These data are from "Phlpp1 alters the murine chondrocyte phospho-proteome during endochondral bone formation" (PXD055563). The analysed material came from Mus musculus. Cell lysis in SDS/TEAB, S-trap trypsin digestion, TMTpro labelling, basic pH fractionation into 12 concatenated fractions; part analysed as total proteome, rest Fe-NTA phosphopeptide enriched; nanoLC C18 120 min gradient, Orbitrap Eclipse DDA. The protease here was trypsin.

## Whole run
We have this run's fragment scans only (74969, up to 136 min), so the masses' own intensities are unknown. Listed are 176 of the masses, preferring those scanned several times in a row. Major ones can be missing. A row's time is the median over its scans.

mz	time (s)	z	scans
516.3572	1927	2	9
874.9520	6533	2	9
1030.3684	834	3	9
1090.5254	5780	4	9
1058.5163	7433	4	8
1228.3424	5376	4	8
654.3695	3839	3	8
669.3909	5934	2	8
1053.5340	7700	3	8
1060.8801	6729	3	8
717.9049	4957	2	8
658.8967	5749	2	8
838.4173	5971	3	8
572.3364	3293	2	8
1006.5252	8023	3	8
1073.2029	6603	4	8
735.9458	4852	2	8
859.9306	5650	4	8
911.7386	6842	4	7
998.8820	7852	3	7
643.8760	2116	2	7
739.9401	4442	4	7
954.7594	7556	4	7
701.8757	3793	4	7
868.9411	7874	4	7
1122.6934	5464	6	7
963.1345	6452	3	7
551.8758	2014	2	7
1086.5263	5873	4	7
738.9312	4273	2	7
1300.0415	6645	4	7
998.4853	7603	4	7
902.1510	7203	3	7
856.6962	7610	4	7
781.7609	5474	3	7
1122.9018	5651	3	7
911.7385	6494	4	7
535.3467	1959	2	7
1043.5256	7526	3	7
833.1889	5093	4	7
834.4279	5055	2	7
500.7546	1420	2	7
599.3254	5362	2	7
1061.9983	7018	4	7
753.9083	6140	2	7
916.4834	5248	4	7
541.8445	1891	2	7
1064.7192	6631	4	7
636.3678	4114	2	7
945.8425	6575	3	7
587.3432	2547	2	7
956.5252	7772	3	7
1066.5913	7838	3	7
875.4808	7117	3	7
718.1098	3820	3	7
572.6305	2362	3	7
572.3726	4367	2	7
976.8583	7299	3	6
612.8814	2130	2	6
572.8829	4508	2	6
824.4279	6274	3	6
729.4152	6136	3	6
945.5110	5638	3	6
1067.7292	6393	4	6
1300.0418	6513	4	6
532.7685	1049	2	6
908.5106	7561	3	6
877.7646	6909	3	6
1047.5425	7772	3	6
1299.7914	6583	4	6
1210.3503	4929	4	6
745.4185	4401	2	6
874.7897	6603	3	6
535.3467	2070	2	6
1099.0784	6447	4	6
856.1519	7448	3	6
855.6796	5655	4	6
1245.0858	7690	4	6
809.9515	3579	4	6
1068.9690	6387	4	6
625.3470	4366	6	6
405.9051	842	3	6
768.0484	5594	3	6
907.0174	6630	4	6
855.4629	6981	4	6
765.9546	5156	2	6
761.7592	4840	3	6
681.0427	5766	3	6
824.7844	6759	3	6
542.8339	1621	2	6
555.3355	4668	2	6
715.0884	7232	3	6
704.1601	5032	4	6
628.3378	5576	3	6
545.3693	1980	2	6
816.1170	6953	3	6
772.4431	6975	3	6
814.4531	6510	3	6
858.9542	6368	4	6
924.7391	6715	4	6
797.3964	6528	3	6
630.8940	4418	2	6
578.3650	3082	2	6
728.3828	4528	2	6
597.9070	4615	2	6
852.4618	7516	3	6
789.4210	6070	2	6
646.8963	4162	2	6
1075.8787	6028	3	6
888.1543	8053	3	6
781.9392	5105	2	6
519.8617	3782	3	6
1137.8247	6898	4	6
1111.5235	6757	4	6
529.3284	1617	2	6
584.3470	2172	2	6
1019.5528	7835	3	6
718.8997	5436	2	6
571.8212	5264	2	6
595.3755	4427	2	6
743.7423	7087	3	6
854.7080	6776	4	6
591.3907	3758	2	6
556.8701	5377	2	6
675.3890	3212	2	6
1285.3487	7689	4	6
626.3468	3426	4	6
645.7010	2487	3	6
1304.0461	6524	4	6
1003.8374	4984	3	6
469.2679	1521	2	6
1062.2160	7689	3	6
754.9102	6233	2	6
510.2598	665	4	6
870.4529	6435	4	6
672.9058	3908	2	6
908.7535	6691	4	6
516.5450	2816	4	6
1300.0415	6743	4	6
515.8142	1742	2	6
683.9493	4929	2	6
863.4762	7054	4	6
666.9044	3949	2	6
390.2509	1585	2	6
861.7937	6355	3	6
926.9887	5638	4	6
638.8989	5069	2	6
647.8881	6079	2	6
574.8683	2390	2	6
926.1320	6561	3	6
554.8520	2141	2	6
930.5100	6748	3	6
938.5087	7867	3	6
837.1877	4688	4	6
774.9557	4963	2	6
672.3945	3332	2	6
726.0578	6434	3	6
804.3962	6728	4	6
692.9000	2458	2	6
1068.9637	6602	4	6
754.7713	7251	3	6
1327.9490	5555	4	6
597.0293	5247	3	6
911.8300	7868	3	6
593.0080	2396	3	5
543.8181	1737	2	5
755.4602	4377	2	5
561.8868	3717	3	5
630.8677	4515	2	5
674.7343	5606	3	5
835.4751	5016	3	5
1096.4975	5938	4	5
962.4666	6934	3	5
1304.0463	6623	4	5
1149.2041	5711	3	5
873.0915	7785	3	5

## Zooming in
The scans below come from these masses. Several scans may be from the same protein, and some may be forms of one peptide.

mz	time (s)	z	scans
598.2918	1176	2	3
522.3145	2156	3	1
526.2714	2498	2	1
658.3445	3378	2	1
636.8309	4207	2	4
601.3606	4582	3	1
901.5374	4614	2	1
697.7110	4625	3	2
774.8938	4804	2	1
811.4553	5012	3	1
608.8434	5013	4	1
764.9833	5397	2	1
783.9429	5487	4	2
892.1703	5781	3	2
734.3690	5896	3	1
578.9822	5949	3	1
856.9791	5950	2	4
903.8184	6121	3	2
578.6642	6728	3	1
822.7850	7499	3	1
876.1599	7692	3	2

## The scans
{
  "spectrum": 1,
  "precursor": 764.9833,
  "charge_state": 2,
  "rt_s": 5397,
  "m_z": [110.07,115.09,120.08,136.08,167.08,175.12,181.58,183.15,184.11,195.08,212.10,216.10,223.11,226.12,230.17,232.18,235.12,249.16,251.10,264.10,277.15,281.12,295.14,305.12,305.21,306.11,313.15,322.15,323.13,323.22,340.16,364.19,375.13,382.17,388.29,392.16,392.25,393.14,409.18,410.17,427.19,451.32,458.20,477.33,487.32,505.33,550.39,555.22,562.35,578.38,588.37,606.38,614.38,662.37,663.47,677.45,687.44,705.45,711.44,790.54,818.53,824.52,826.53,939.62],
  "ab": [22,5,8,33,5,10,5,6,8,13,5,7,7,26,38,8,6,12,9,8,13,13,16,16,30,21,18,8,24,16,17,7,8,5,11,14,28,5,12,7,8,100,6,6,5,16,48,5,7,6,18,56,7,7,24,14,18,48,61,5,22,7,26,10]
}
Proposed sequence: (tmtpro)-SLTVIPYK(tmtpro) (almost certain, 99%)
Fragment assignments:
136.08 → immonium Y
305.21 → cleaved tag
392.25 → b1+
451.32 → y1+
477.33 → a2+
487.32 → b2-H2O+
505.33 → b2+
578.38 → a3+
588.37 → b3-H2O+
606.38 → b3+
614.38 → y2+
677.45 → a4+
687.44 → b4-H2O+
705.45 → b4+
711.44 → y3+
790.54 → a5+
818.53 → b5+
824.52 → y4+

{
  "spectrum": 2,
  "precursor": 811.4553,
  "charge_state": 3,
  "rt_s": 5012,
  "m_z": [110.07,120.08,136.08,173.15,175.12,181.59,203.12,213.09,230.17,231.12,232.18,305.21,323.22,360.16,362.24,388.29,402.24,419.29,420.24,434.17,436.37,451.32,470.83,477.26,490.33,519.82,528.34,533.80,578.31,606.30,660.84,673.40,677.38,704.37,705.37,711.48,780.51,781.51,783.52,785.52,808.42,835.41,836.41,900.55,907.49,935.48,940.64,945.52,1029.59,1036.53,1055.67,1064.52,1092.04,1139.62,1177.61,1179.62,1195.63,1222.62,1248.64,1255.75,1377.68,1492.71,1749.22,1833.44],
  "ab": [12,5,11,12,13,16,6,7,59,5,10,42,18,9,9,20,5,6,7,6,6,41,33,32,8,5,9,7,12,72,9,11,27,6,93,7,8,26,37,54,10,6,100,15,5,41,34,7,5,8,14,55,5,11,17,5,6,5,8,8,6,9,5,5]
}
Proposed sequence: (tmtpro)-GDEVMVELAEN(deam)GK(tmtpro)K(tmtpro) (almost certain, 99%)
Fragment assignments:
203.12 → internal VM-CO
231.12 → internal VM
305.21 → cleaved tag
360.16 → internal EVM
362.24 → b1+
451.32 → y1+
470.83 → y3++
477.26 → b2+
490.33 → internal GK(tmtpro)
519.82 → y4-NH3++
528.34 → y4++
578.31 → a3+
606.30 → b3+
677.38 → a4+
705.37 → b4+
808.42 → a5+
836.41 → b5+
907.49 → a6+
935.48 → b6+
940.64 → y3+
1036.53 → a7+
1055.67 → y4+
1064.52 → b7+
1177.61 → b8+
1248.64 → b9+
1255.75 → y6+
1377.68 → b10+
1492.71 → b11+

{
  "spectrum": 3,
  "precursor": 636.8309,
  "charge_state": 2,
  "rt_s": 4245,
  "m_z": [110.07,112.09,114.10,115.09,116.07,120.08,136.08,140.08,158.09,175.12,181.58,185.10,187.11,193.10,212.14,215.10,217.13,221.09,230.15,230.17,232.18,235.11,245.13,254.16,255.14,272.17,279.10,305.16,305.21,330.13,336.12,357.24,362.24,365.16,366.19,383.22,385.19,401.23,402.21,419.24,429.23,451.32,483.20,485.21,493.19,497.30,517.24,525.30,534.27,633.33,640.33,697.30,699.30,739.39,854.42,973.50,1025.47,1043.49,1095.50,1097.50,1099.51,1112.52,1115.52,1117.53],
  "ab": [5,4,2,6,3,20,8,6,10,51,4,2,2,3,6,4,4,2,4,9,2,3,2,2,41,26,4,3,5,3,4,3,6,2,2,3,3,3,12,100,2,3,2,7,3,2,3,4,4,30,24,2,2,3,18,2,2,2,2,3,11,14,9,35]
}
Proposed sequence: (tmtpro)-GYDVDFPR (almost certain, 99%)
Fragment assignments:
112.09 → immonium R-NH3
120.08 → immonium F
136.08 → immonium Y
158.09 → y1-NH3+
175.12 → y1+
187.11 → internal DV-CO
215.10 → internal DV
217.13 → internal FP-CO
245.13 → internal FP
254.16 → y2-H2O+
255.14 → y2-NH3+
272.17 → y2+
279.10 → internal YD
305.21 → cleaved tag
330.13 → internal DVD
362.24 → b1+
401.23 → y3-H2O+
402.21 → y3-NH3+
419.24 → y3+
493.19 → internal YDVD
497.30 → a2+
517.24 → y4-NH3+
525.30 → b2+
534.27 → y4+
633.33 → y5+
640.33 → b3+
739.39 → b4+
854.42 → b5+

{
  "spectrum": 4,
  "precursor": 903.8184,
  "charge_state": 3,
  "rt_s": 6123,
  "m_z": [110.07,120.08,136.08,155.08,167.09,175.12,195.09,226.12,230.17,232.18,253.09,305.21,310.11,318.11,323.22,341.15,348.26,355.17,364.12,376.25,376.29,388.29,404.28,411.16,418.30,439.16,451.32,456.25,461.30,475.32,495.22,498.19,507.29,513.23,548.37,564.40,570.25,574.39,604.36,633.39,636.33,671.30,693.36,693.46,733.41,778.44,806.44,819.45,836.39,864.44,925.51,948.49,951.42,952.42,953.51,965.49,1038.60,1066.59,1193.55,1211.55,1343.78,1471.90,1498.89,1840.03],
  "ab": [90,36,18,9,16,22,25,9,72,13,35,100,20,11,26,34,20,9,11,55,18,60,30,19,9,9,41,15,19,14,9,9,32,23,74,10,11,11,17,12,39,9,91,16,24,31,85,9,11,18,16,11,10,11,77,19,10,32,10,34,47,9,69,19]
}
Proposed sequence: (tmtpro)-AMEGIFIK(tmtpro)PGADLSTGHDEL (almost certain, 99%)
Fragment assignments:
110.07 → immonium H
120.08 → immonium F
155.08 → internal PG
167.09 → internal GH-CO
195.09 → internal GH
226.12 → internal PGA
253.09 → internal HD
305.21 → cleaved tag
310.11 → internal GHD
318.11 → internal MEG
341.15 → internal PGAD
348.26 → a1+
376.25 → b1+
411.16 → internal TGHD
439.16 → internal GHDE
495.22 → y4-H2O+
507.29 → b2+
513.23 → y4+
570.25 → y5+
636.33 → b3+
671.30 → y6+
693.36 → b4+
693.46 → internal FIK(tmtpro)
778.44 → a5+
806.44 → b5+
925.51 → a6+
953.51 → b6+
1038.60 → a7+
1066.59 → b7+
1193.55 → y12-H2O+
1211.55 → y12+
1498.89 → b8+

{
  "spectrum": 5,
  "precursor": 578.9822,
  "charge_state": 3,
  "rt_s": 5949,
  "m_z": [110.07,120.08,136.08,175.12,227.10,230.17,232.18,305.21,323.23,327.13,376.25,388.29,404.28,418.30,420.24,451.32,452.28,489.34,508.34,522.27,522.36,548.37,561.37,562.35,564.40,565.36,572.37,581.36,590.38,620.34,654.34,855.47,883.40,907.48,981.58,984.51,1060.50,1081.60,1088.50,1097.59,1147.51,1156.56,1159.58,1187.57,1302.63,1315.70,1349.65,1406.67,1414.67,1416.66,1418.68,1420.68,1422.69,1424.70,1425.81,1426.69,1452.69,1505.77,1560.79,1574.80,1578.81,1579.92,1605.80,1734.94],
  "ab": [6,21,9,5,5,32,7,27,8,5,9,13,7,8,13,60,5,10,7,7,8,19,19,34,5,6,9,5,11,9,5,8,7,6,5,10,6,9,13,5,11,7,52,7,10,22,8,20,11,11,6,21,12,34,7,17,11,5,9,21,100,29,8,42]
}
Proposed sequence: (tmtpro)-DSFPWEVPK(tmtpro) with a sodium ion in place of a proton (+21.982 Da); the site is not settled (highly likely, 90%)
Fragment assignments:
120.08 → immonium F
305.21 → cleaved tag
420.24 → b1+
451.32 → y1+
548.37 → y2+
654.34 → b3+
1060.50 → a6+
1081.60 → y6+
1088.50 → b6+
1159.58 → a7+
1187.57 → b7+
1315.70 → y8+
1734.94 → parent+

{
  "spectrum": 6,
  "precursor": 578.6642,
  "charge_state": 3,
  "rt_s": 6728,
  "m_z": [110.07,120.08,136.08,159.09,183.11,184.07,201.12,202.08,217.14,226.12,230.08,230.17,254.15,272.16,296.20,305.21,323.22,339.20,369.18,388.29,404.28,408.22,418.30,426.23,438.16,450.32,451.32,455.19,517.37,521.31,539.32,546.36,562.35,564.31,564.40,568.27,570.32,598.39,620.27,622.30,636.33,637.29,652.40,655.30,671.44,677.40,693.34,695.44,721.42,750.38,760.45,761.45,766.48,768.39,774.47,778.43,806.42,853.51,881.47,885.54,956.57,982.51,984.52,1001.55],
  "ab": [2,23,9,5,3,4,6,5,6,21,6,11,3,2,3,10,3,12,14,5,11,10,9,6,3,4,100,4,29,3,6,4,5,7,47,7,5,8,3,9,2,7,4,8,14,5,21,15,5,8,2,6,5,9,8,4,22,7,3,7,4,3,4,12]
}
Proposed sequence: NDPQLSLISAMIK(tmtpro) (almost certain, 99%)
Fragment assignments:
202.08 → a2+
230.08 → b2+
254.15 → internal ISA-H2O
272.16 → internal ISA
305.21 → cleaved tag
339.20 → internal PQL
426.23 → internal PQLS
438.16 → b4-NH3+
451.32 → y1+
455.19 → b4+
539.32 → internal PQLSL
564.40 → y2+
568.27 → b5+
637.29 → b6-H2O+
652.40 → internal PQLSLI
655.30 → b6+
695.44 → y3+
750.38 → b7-H2O+
766.48 → y4+
768.39 → b7+
853.51 → y5+
881.47 → b8+

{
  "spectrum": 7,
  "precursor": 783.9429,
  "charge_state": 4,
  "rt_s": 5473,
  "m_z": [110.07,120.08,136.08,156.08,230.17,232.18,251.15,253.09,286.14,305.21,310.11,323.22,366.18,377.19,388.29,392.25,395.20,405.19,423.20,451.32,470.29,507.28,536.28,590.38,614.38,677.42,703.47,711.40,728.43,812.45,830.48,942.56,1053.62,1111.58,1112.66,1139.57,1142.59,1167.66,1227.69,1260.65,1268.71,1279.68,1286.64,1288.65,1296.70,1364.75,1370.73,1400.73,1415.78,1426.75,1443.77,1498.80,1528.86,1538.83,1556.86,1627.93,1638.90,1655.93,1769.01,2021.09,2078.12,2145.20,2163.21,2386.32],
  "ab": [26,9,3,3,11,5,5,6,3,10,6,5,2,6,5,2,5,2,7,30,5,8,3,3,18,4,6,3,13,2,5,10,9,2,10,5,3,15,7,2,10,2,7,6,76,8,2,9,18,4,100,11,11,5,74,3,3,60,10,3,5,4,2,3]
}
Proposed sequence: (tmtpro)-SDK(tmtpro)NNEFIVIHN(deam)GIITNYK(tmtpro) (almost certain, 99%)
Fragment assignments:
110.07 → immonium H
120.08 → immonium F
136.08 → immonium Y
251.15 → internal IH
253.09 → internal HN(deam)
286.14 → internal N(deam)GI
305.21 → cleaved tag
310.11 → internal HN(deam)G
366.18 → internal IHN(deam)
392.25 → b1+
423.20 → internal IHN(deam)G
451.32 → y1+
470.29 → b3++
507.28 → b2+
614.38 → y2+
711.40 → y3-NH3+
728.43 → y3+
812.45 → y4-NH3+
942.56 → y5+
1053.62 → b4+
1112.66 → y7+
1167.66 → b5+
1227.69 → y8+
1268.71 → a6+
1279.68 → b6-NH3+
1296.70 → b6+
1364.75 → y9+
1415.78 → a7+
1426.75 → b7-NH3+
1443.77 → b7+
1528.86 → a8+
1538.83 → b8-H2O+
1556.86 → b8+
1627.93 → a9+
1638.90 → b9-NH3+
1655.93 → b9+
1769.01 → b10+
2021.09 → b12+
2078.12 → b13+

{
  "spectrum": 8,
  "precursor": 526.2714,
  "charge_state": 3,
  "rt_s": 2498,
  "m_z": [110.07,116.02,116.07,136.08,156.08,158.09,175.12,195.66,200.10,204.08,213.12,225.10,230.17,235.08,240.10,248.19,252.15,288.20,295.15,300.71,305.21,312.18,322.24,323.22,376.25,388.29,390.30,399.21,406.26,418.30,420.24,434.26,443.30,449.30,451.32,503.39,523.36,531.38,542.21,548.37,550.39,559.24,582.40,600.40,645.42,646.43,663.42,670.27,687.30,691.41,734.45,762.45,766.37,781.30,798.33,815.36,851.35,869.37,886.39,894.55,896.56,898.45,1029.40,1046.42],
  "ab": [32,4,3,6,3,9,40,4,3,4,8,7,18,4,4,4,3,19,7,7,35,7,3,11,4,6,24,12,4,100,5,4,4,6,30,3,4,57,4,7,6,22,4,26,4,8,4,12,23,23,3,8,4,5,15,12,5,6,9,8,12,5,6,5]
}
Proposed sequence: (tmtpro)-IIC(cam)AQQC(cam)SHR (almost certain, 99%)
Fragment assignments:
110.07 → immonium H
158.09 → y1-NH3+
175.12 → y1+
200.10 → internal AQ
225.10 → internal SH
295.15 → y2-NH3+
305.21 → cleaved tag
312.18 → y2+
390.30 → a1+
399.21 → y3+
418.30 → b1+
503.39 → a2+
531.38 → b2+
542.21 → y4-NH3+
559.24 → y4+
663.42 → a3+
670.27 → y5-NH3+
687.30 → y5+
691.41 → b3+
734.45 → a4+
762.45 → b4+
798.33 → y6-NH3+
815.36 → y6+
869.37 → y7-NH3+
886.39 → y7+
1029.40 → y8-NH3+
1046.42 → y8+

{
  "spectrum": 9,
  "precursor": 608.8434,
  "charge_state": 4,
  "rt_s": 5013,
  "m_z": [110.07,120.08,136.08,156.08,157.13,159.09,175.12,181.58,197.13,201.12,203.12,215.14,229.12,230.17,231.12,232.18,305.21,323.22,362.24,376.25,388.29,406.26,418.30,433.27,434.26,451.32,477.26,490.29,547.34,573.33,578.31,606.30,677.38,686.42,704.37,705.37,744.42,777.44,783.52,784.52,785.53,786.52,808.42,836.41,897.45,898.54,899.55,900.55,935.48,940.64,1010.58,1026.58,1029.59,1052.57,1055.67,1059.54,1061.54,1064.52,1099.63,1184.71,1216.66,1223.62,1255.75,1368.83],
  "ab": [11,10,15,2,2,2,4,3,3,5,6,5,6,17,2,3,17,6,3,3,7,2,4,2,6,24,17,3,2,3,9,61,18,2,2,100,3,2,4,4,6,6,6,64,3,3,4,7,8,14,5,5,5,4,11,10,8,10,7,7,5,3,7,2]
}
Same neutral mass as scan 2, in a different charge state and at about the same time. Shared peaks include that scan's b4+, b5+, b6+, b7+, y1+, y3+, y4+ and y6+.
Proposed sequence: (tmtpro)-GDEVMVELAEN(deam)GK(tmtpro)K(tmtpro) (almost certain, 99%)
Fragment assignments:
201.12 → internal EV-CO
203.12 → internal VM-CO
229.12 → internal EV
231.12 → internal VM
305.21 → cleaved tag
362.24 → b1+
451.32 → y1+
477.26 → b2+
578.31 → a3+
606.30 → b3+
677.38 → a4+
705.37 → b4+
808.42 → a5+
836.41 → b5+
935.48 → b6+
940.64 → y3+
1055.67 → y4+
1064.52 → b7+
1184.71 → y5+
1255.75 → y6+
1368.83 → y7+

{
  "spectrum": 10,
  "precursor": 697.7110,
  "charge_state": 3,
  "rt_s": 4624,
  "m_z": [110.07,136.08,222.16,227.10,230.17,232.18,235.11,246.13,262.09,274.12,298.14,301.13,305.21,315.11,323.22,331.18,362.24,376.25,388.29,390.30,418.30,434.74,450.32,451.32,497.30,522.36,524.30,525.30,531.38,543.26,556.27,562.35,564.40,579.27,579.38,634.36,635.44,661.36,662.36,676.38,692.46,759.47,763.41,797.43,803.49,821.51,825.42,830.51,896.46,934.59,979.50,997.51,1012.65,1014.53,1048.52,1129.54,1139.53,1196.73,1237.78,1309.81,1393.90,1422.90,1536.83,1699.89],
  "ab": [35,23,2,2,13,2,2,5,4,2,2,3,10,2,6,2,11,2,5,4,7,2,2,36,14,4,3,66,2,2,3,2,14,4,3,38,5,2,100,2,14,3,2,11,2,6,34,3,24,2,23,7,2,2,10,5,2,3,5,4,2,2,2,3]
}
Proposed sequence: (tmtpro)-GYHYATC(cam)LEGALK(tmtpro) (almost certain, 99%)
Fragment assignments:
110.07 → immonium H
136.08 → immonium Y
235.11 → internal YA
246.13 → internal C(cam)L-CO
262.09 → internal TC(cam)
274.12 → internal C(cam)L
301.13 → internal YH
305.21 → cleaved tag
362.24 → b1+
451.32 → y1+
497.30 → a2+
525.30 → b2+
564.40 → y2+
579.27 → b7++
634.36 → a3+
635.44 → y3+
662.36 → b3+
692.46 → y4+
797.43 → a4+
803.49 → y5-H2O+
821.51 → y5+
825.42 → b4+
896.46 → b5+
934.59 → y6+
979.50 → b6-H2O+
997.51 → b6+
1139.53 → b7-H2O+

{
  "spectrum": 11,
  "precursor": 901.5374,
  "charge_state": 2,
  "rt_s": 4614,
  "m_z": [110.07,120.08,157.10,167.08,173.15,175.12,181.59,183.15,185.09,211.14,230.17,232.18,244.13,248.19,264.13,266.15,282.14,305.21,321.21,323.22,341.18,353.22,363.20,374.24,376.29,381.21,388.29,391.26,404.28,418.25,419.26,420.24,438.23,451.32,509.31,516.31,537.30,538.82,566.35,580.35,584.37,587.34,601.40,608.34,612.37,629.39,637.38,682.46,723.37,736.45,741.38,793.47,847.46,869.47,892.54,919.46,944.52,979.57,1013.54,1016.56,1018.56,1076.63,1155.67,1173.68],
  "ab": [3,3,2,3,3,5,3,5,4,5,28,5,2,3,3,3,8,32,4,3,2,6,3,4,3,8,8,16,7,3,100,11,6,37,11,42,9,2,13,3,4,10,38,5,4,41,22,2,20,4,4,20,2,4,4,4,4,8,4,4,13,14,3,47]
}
Proposed sequence: (tmtpro)-NPLPPSVGVADK(tmtpro) (almost certain, 99%)
Fragment assignments:
157.10 → internal VG
167.08 → internal PS-H2O
183.15 → internal PL-CO
185.09 → internal PS
211.14 → internal PL
244.13 → internal SVG
264.13 → internal PPS-H2O
282.14 → internal PPS
305.21 → cleaved tag
341.18 → internal PSVG
381.21 → internal PPSV
391.26 → a1+
419.26 → b1+
438.23 → internal PPSVG
451.32 → y1+
516.31 → b2+
537.30 → internal PPSVGV
538.82 → y8++
566.35 → y2+
587.34 → y9++
601.40 → a3+
612.37 → b3-NH3+
629.39 → b3+
637.38 → y3+
736.45 → y4+
793.47 → y5+
892.54 → y6+
979.57 → y7+
1076.63 → y8+
1155.67 → y9-H2O+
1173.68 → y9+

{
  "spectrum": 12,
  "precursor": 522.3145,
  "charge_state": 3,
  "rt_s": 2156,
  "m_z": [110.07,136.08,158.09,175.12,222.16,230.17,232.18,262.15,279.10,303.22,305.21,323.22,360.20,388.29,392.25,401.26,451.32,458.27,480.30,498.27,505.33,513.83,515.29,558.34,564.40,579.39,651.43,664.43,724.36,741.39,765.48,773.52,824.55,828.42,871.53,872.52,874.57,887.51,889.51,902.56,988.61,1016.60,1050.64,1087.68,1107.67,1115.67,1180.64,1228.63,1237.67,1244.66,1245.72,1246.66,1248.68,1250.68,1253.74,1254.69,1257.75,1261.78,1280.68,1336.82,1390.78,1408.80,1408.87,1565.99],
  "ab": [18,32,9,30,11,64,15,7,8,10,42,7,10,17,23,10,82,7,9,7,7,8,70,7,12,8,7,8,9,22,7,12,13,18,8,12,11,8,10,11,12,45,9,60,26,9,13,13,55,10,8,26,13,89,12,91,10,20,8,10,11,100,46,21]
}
Proposed sequence: (tmtpro)-K(tmtpro)SPEGPVSR (almost certain, 99%)
Fragment assignments:
158.09 → y1-NH3+
175.12 → y1+
262.15 → y2+
305.21 → cleaved tag
458.27 → y4+
498.27 → y5-NH3+
515.29 → y5+
724.36 → y7-NH3+
741.39 → y7+
824.55 → b2+
828.42 → y8+
1050.64 → b4+
1107.67 → b5+

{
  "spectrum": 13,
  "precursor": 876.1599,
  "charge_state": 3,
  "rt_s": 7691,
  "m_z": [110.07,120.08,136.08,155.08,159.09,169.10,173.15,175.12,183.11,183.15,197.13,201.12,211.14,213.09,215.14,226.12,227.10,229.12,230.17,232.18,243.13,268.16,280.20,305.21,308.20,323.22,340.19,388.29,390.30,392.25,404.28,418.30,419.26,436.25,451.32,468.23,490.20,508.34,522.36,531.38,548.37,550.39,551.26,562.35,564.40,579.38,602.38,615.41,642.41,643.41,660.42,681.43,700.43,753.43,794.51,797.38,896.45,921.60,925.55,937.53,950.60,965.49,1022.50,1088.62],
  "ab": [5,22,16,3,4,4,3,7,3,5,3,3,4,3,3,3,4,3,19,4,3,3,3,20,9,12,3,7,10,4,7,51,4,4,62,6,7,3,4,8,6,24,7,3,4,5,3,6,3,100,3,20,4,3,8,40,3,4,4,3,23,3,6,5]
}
Proposed sequence: (tmtpro)-LPQPPIC(cam)TIDVYMIMVK(tmtpro) (almost certain, 99%)
Fragment assignments:
136.08 → immonium Y
183.15 → internal PI-CO
197.13 → internal TI-H2O
201.12 → internal ID-CO
211.14 → internal PI
215.14 → internal TI
226.12 → internal PQ
229.12 → internal ID
305.21 → cleaved tag
308.20 → internal PPI
390.30 → a1+
418.30 → b1+
436.25 → internal QPPI
451.32 → y1+
468.23 → internal PPIC(cam)
490.20 → internal C(cam)TID
550.39 → y2+
615.41 → a3+
643.41 → b3+
681.43 → y3+
794.51 → y4+
925.55 → y5+
950.60 → b6+
1088.62 → y6+

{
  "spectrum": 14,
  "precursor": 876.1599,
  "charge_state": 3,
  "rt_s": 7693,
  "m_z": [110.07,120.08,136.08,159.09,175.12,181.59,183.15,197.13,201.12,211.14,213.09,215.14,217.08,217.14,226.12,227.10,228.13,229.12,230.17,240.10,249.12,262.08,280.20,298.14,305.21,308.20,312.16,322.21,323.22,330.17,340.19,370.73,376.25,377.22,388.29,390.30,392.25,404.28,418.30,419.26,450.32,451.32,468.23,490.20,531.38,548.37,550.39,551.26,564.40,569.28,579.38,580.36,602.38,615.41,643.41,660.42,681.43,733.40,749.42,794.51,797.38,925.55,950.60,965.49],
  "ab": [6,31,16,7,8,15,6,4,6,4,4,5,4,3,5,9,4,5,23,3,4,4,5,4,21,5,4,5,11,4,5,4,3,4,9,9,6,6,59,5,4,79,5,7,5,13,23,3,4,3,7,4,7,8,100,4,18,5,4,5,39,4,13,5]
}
The same precursor as scan 13 and at about the same time. The peaks in common include scan 13's b1+, b3+, b6+, y1+, y2+, y3+, y4+ and y5+.
Proposed sequence: (tmtpro)-LPQPPIC(cam)TIDVYMIMVK(tmtpro) (almost certain, 99%)
Fragment assignments:
136.08 → immonium Y
183.15 → internal PI-CO
197.13 → internal TI-H2O
201.12 → internal ID-CO
211.14 → internal PI
215.14 → internal TI
226.12 → internal PQ
229.12 → internal ID
262.08 → internal C(cam)T
305.21 → cleaved tag
308.20 → internal PPI
312.16 → internal TID-H2O
330.17 → internal TID
390.30 → a1+
418.30 → b1+
451.32 → y1+
468.23 → internal PPIC(cam)
490.20 → internal C(cam)TID
550.39 → y2+
569.28 → internal PPIC(cam)T
615.41 → a3+
643.41 → b3+
681.43 → y3+
794.51 → y4+
925.55 → y5+
950.60 → b6+

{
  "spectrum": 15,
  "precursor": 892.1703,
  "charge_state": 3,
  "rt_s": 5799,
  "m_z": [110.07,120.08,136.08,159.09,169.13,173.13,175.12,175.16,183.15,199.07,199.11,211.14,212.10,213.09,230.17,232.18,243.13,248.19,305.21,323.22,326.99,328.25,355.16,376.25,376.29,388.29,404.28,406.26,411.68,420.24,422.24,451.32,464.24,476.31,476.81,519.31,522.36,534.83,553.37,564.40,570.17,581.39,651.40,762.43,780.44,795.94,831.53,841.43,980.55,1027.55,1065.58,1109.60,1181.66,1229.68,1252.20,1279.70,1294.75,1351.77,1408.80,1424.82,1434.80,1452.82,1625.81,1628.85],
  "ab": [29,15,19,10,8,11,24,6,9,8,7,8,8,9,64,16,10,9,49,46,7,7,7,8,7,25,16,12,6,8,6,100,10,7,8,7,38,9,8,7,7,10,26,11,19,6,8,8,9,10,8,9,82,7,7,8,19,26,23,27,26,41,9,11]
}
Proposed sequence: (tmtpro)-K(tmtpro)VDDDLGTIESLEEAK(tmtpro) (highly likely, 95%)
Fragment assignments:
305.21 → cleaved tag
451.32 → y1+
476.31 → b3++
476.81 → b3++ iso1
522.36 → y2+
651.40 → y3+
762.43 → y4-H2O+
780.44 → y4+
980.55 → y6+
1109.60 → y7+
1181.66 → b5+
1294.75 → b6+
1351.77 → b7+
1424.82 → a8+
1434.80 → b8-H2O+
1452.82 → b8+

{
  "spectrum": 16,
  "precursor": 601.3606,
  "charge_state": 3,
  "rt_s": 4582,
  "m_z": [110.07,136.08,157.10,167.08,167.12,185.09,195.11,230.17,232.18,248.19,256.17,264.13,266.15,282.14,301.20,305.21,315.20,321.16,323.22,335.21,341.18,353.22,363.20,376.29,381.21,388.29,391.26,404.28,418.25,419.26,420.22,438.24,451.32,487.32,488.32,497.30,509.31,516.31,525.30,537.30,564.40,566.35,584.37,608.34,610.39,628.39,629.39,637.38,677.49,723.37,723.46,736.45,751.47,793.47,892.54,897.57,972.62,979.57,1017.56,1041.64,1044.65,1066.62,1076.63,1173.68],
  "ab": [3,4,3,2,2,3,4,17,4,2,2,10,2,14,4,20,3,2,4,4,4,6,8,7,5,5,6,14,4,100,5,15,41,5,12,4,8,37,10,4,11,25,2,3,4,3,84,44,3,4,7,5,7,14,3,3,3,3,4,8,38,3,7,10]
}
Same neutral mass as scan 11, at another charge. The peaks in common include scan 11's y2+, y3+, y4+, y5+, y6+, y7+, y8+ and y9+.
Proposed sequence: (tmtpro)-NPLPPSVGVADK(tmtpro) (almost certain, 99%)
Fragment assignments:
157.10 → internal VG
167.08 → internal PS-H2O
167.12 → internal PP-CO
185.09 → internal PS
195.11 → internal PP
256.17 → internal VGV
264.13 → internal PPS-H2O
282.14 → internal PPS
305.21 → cleaved tag
341.18 → internal PSVG
381.21 → internal PPSV
391.26 → a1+
419.26 → b1+
438.24 → internal PPSVG
451.32 → y1+
516.31 → b2+
537.30 → internal PPSVGV
566.35 → y2+
629.39 → b3+
637.38 → y3+
736.45 → y4+
793.47 → y5+
892.54 → y6+
979.57 → y7+
1066.62 → b8+
1076.63 → y8+
1173.68 → y9+

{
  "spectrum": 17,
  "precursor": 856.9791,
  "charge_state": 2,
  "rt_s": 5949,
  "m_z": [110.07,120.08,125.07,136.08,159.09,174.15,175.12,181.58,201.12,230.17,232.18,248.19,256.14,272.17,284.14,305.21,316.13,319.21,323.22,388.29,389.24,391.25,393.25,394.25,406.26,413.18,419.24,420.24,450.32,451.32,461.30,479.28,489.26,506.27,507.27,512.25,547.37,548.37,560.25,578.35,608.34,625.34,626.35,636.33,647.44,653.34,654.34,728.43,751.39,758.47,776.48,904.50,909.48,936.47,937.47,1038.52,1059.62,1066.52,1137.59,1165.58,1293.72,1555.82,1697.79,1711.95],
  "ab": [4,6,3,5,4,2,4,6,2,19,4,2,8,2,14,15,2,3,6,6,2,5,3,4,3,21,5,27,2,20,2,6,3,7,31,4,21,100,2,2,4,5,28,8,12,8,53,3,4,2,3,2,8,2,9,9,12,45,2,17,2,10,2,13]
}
Compared with scan 5, this peptide measures about 21.98 Da lighter. Shared peaks include that scan's b1+, b3+, y1+ and y2+. Moved by the same mass: scan 5's b6+ to 1066.52, b7+ to 1165.58, y6+ to 1059.62, y8+ to 1293.72.
Proposed sequence: (tmtpro)-DSFPWEVPK(tmtpro) (almost certain, 99%)
Fragment assignments:
120.08 → immonium F
159.09 → immonium W
256.14 → internal PW-CO
284.14 → internal PW
305.21 → cleaved tag
316.13 → internal WE
413.18 → internal PWE
420.24 → b1+
451.32 → y1+
479.28 → a2+
489.26 → b2-H2O+
507.27 → b2+
512.25 → internal PWEV
548.37 → y2+
560.25 → internal FPWE
626.35 → a3+
636.33 → b3-H2O+
647.44 → y3+
654.34 → b3+
751.39 → b4+
758.47 → y4-H2O+
776.48 → y4+
909.48 → a5+
937.47 → b5+
1038.52 → a6+
1059.62 → y6+
1066.52 → b6+
1137.59 → a7+
1165.58 → b7+
1293.72 → y8+

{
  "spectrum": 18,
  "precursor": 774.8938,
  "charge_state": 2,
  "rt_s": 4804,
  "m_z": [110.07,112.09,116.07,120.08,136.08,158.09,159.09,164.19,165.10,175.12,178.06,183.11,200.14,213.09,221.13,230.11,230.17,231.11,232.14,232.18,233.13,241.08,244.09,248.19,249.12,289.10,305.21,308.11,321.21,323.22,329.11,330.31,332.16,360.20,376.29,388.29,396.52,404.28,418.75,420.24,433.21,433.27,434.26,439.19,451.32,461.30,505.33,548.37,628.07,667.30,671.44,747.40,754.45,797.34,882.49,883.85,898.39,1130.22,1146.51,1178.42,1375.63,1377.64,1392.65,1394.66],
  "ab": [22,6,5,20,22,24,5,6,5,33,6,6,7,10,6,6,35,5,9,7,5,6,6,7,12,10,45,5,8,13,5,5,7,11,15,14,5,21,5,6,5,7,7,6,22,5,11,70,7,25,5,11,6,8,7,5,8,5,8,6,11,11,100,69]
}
Proposed sequence: (tmtpro)-VTFTEFC(cam)QGR (almost certain, 99%)
Fragment assignments:
112.09 → immonium R-NH3
120.08 → immonium F
158.09 → y1-NH3+
175.12 → y1+
232.14 → y2+
305.21 → cleaved tag
360.20 → y3+
376.29 → a1+
404.28 → b1+
505.33 → b2+
667.30 → y5+
882.49 → b5+

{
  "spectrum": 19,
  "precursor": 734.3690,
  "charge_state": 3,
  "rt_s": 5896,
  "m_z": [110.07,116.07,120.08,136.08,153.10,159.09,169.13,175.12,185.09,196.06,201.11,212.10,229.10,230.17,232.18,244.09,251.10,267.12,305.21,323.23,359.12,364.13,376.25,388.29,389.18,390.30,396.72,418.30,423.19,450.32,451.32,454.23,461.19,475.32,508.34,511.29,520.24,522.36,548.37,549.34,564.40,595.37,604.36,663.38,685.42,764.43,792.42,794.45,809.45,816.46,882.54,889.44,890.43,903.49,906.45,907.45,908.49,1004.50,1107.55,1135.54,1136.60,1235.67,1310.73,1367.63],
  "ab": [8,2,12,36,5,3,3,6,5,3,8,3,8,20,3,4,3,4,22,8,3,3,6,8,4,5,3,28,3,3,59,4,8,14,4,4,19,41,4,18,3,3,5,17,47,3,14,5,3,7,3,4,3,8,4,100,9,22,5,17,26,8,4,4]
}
Proposed sequence: (tmtpro)-LMNEDPMYSMYAK(tmtpro) (almost certain, 99%)
Fragment assignments:
136.08 → immonium Y
201.11 → internal PM-CO
229.10 → internal PM
244.09 → internal NE
251.10 → internal YS
305.21 → cleaved tag
359.12 → internal NED
390.30 → a1+
418.30 → b1+
451.32 → y1+
522.36 → y2+
549.34 → b2+
663.38 → b3+
685.42 → y3+
764.43 → a4+
792.42 → b4+
816.46 → y4+
889.44 → b5-H2O+
890.43 → b5-NH3+
903.49 → y5+
907.45 → b5+
1004.50 → b6+
1107.55 → a7+
1135.54 → b7+
1367.63 → b9-H2O+

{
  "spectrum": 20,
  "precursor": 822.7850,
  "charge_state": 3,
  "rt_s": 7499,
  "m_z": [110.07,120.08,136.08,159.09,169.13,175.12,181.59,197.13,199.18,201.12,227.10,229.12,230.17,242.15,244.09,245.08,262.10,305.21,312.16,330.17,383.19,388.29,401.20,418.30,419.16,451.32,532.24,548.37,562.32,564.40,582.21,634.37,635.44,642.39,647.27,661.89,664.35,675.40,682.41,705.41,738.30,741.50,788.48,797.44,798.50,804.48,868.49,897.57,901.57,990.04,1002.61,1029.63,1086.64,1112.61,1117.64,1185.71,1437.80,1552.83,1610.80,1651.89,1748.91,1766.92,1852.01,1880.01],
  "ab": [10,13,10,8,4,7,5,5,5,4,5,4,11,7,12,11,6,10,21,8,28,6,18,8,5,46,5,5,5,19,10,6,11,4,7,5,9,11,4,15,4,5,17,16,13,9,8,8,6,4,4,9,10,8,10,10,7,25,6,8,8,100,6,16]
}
Proposed sequence: (tmtpro)-AGELLLQGVHDDVDIVLLQD (almost certain, 99%)
Fragment assignments:
110.07 → immonium H
201.12 → internal DI-CO
229.12 → internal DI
242.15 → internal LQ
244.09 → y2-H2O+
245.08 → y2-NH3+
262.10 → y2+
305.21 → cleaved tag
562.32 → b3+
661.89 → b10++
675.40 → b4+
682.41 → y6-H2O+
788.48 → b5+
797.44 → y7-H2O+
901.57 → b6+
990.04 → b16++
1029.63 → b7+
1086.64 → b8+
1185.71 → b9+
1437.80 → b11+
1552.83 → b12+
1651.89 → b13+
1748.91 → b14-H2O+
1766.92 → b14+
1852.01 → a15+
1880.01 → b15+

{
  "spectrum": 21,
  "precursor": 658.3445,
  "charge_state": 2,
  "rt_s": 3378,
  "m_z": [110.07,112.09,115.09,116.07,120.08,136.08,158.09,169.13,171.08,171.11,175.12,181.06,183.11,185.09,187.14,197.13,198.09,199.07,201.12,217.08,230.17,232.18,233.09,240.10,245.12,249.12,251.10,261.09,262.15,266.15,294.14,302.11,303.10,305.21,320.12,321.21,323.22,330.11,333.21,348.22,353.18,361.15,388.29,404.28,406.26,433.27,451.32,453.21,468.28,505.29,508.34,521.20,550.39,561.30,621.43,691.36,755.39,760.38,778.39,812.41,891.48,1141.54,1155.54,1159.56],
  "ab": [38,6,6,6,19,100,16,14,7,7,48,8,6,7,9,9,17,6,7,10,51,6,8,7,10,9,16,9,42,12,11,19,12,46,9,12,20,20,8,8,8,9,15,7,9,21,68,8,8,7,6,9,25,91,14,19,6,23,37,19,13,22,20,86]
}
Proposed sequence: (tmtpro)-TFSDGLESR (almost certain, 99%)
Fragment assignments:
112.09 → immonium R-NH3
120.08 → immonium F
158.09 → y1-NH3+
175.12 → y1+
245.12 → y2-NH3+
262.15 → y2+
305.21 → cleaved tag
406.26 → b1+
561.30 → y5+
755.39 → b4+
812.41 → b5+
Apparently also in the isolation window: (tmtpro)-QEESLM(ox)PSQAVK(tmtpro)/3 at m/z 657.70, with y1+ 451.32, y2+ 550.39, y3+ 621.43, b3+ 691.36, b4+ 778.39, b5+ 891.48

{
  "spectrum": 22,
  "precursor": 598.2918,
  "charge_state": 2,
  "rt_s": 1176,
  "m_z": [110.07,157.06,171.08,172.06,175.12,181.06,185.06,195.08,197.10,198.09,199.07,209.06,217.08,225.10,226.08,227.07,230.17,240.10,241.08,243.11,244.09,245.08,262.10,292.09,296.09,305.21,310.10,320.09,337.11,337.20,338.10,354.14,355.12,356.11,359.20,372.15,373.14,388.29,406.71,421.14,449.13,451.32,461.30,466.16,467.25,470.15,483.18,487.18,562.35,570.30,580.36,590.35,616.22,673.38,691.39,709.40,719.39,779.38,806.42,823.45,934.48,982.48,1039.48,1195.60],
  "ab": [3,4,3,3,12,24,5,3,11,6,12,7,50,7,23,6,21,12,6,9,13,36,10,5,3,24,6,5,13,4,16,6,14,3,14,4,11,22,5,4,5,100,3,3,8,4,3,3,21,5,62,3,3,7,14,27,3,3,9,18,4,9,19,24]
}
Proposed sequence: DEQNEEK(tmtpro) (almost certain, 99%)
Fragment assignments:
217.08 → a2+
226.08 → internal NE-H2O
227.07 → b2-H2O+
243.11 → internal QN
244.09 → internal NE
245.08 → b2+
305.21 → cleaved tag
354.14 → internal EQN-H2O
355.12 → b3-H2O+
356.11 → b3-NH3+
372.15 → internal EQN
373.14 → b3+
451.32 → y1+
467.25 → y5-H2O++
470.15 → b4-NH3+
487.18 → b4+
562.35 → y2-H2O+
580.36 → y2+
616.22 → b5+
691.39 → y3-H2O+
709.40 → y3+
806.42 → y4-NH3+
823.45 → y4+
934.48 → y5-NH3+

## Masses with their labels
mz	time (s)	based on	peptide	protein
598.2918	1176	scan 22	DEQNEEK(tmtpro)	Myh10 (or a close relative)
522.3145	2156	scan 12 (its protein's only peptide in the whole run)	(tmtpro)-K(tmtpro)SPEGPVSR	Usp36 (rests on one peptide)
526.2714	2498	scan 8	(tmtpro)-IIC(cam)AQQC(cam)SHR	Egfr
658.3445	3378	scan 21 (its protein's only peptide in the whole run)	(tmtpro)-TFSDGLESR	Dlgap5 (rests on one peptide)
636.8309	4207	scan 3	(tmtpro)-GYDVDFPR	Gfpt1 (or a close relative)
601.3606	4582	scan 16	(tmtpro)-NPLPPSVGVADK(tmtpro)	Serbp1
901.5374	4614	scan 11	(tmtpro)-NPLPPSVGVADK(tmtpro)	Serbp1
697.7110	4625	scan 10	(tmtpro)-GYHYATC(cam)LEGALK(tmtpro)	Gfpt1
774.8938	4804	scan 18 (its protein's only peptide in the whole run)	(tmtpro)-VTFTEFC(cam)QGR	Mettl16 (rests on one peptide)
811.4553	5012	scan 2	(tmtpro)-GDEVMVELAEN(deam)GK(tmtpro)K(tmtpro)	Myh10
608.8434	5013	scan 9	(tmtpro)-GDEVMVELAEN(deam)GK(tmtpro)K(tmtpro)	Myh10
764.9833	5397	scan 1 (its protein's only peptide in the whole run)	(tmtpro)-SLTVIPYK(tmtpro)	Nol11 (rests on one peptide)
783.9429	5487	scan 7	(tmtpro)-SDK(tmtpro)NNEFIVIHN(deam)GIITNYK(tmtpro)	Gfpt1
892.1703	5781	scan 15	(tmtpro)-K(tmtpro)VDDDLGTIESLEEAK(tmtpro)	Myh10
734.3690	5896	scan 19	(tmtpro)-LMNEDPMYSMYAK(tmtpro)	Stam
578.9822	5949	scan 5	(tmtpro)-DSFPWEVPK(tmtpro) with a sodium ion in place of a proton (+21.982 Da); the site is not settled	Mat2a
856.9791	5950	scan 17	(tmtpro)-DSFPWEVPK(tmtpro)	Mat2a
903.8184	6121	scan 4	(tmtpro)-AMEGIFIK(tmtpro)PGADLSTGHDEL	Sdf2l1
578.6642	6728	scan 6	NDPQLSLISAMIK(tmtpro)	Stam
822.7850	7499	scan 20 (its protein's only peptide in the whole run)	(tmtpro)-AGELLLQGVHDDVDIVLLQD	Abracl (rests on one peptide)
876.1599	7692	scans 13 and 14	(tmtpro)-LPQPPIC(cam)TIDVYMIMVK(tmtpro)	Egfr (or a close relative)

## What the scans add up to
- Scans 2, 9, 15 and 22: 3 peptides of Myosin-10 (Myh10, Q61879). These scans cover residues 55-68, 1379-1394 and 1584-1590 of its 1976 residues. 1 of the peptides could also come from a close relative.
- Scans 3, 7 and 10: 3 peptides of Glutamine--fructose-6-phosphate aminotransferase [isomerizing] 1 (Gfpt1, P47856). These scans cover residues 112-130, 562-574 and 681-688 of its 697 residues. 1 of the peptides could also come from a close relative.
- Scans 6 and 19: 2 peptides of Signal transducing adapter molecule 1 (Stam, P70297). These scans cover residues 121-133 and 374-386 of its 548 residues.
- Scans 8, 13 and 14: 2 peptides of Epidermal growth factor receptor (Egfr, Q01279). These scans cover residues 213-222 and 935-951 of its 1210 residues. 1 of the peptides could also come from a close relative.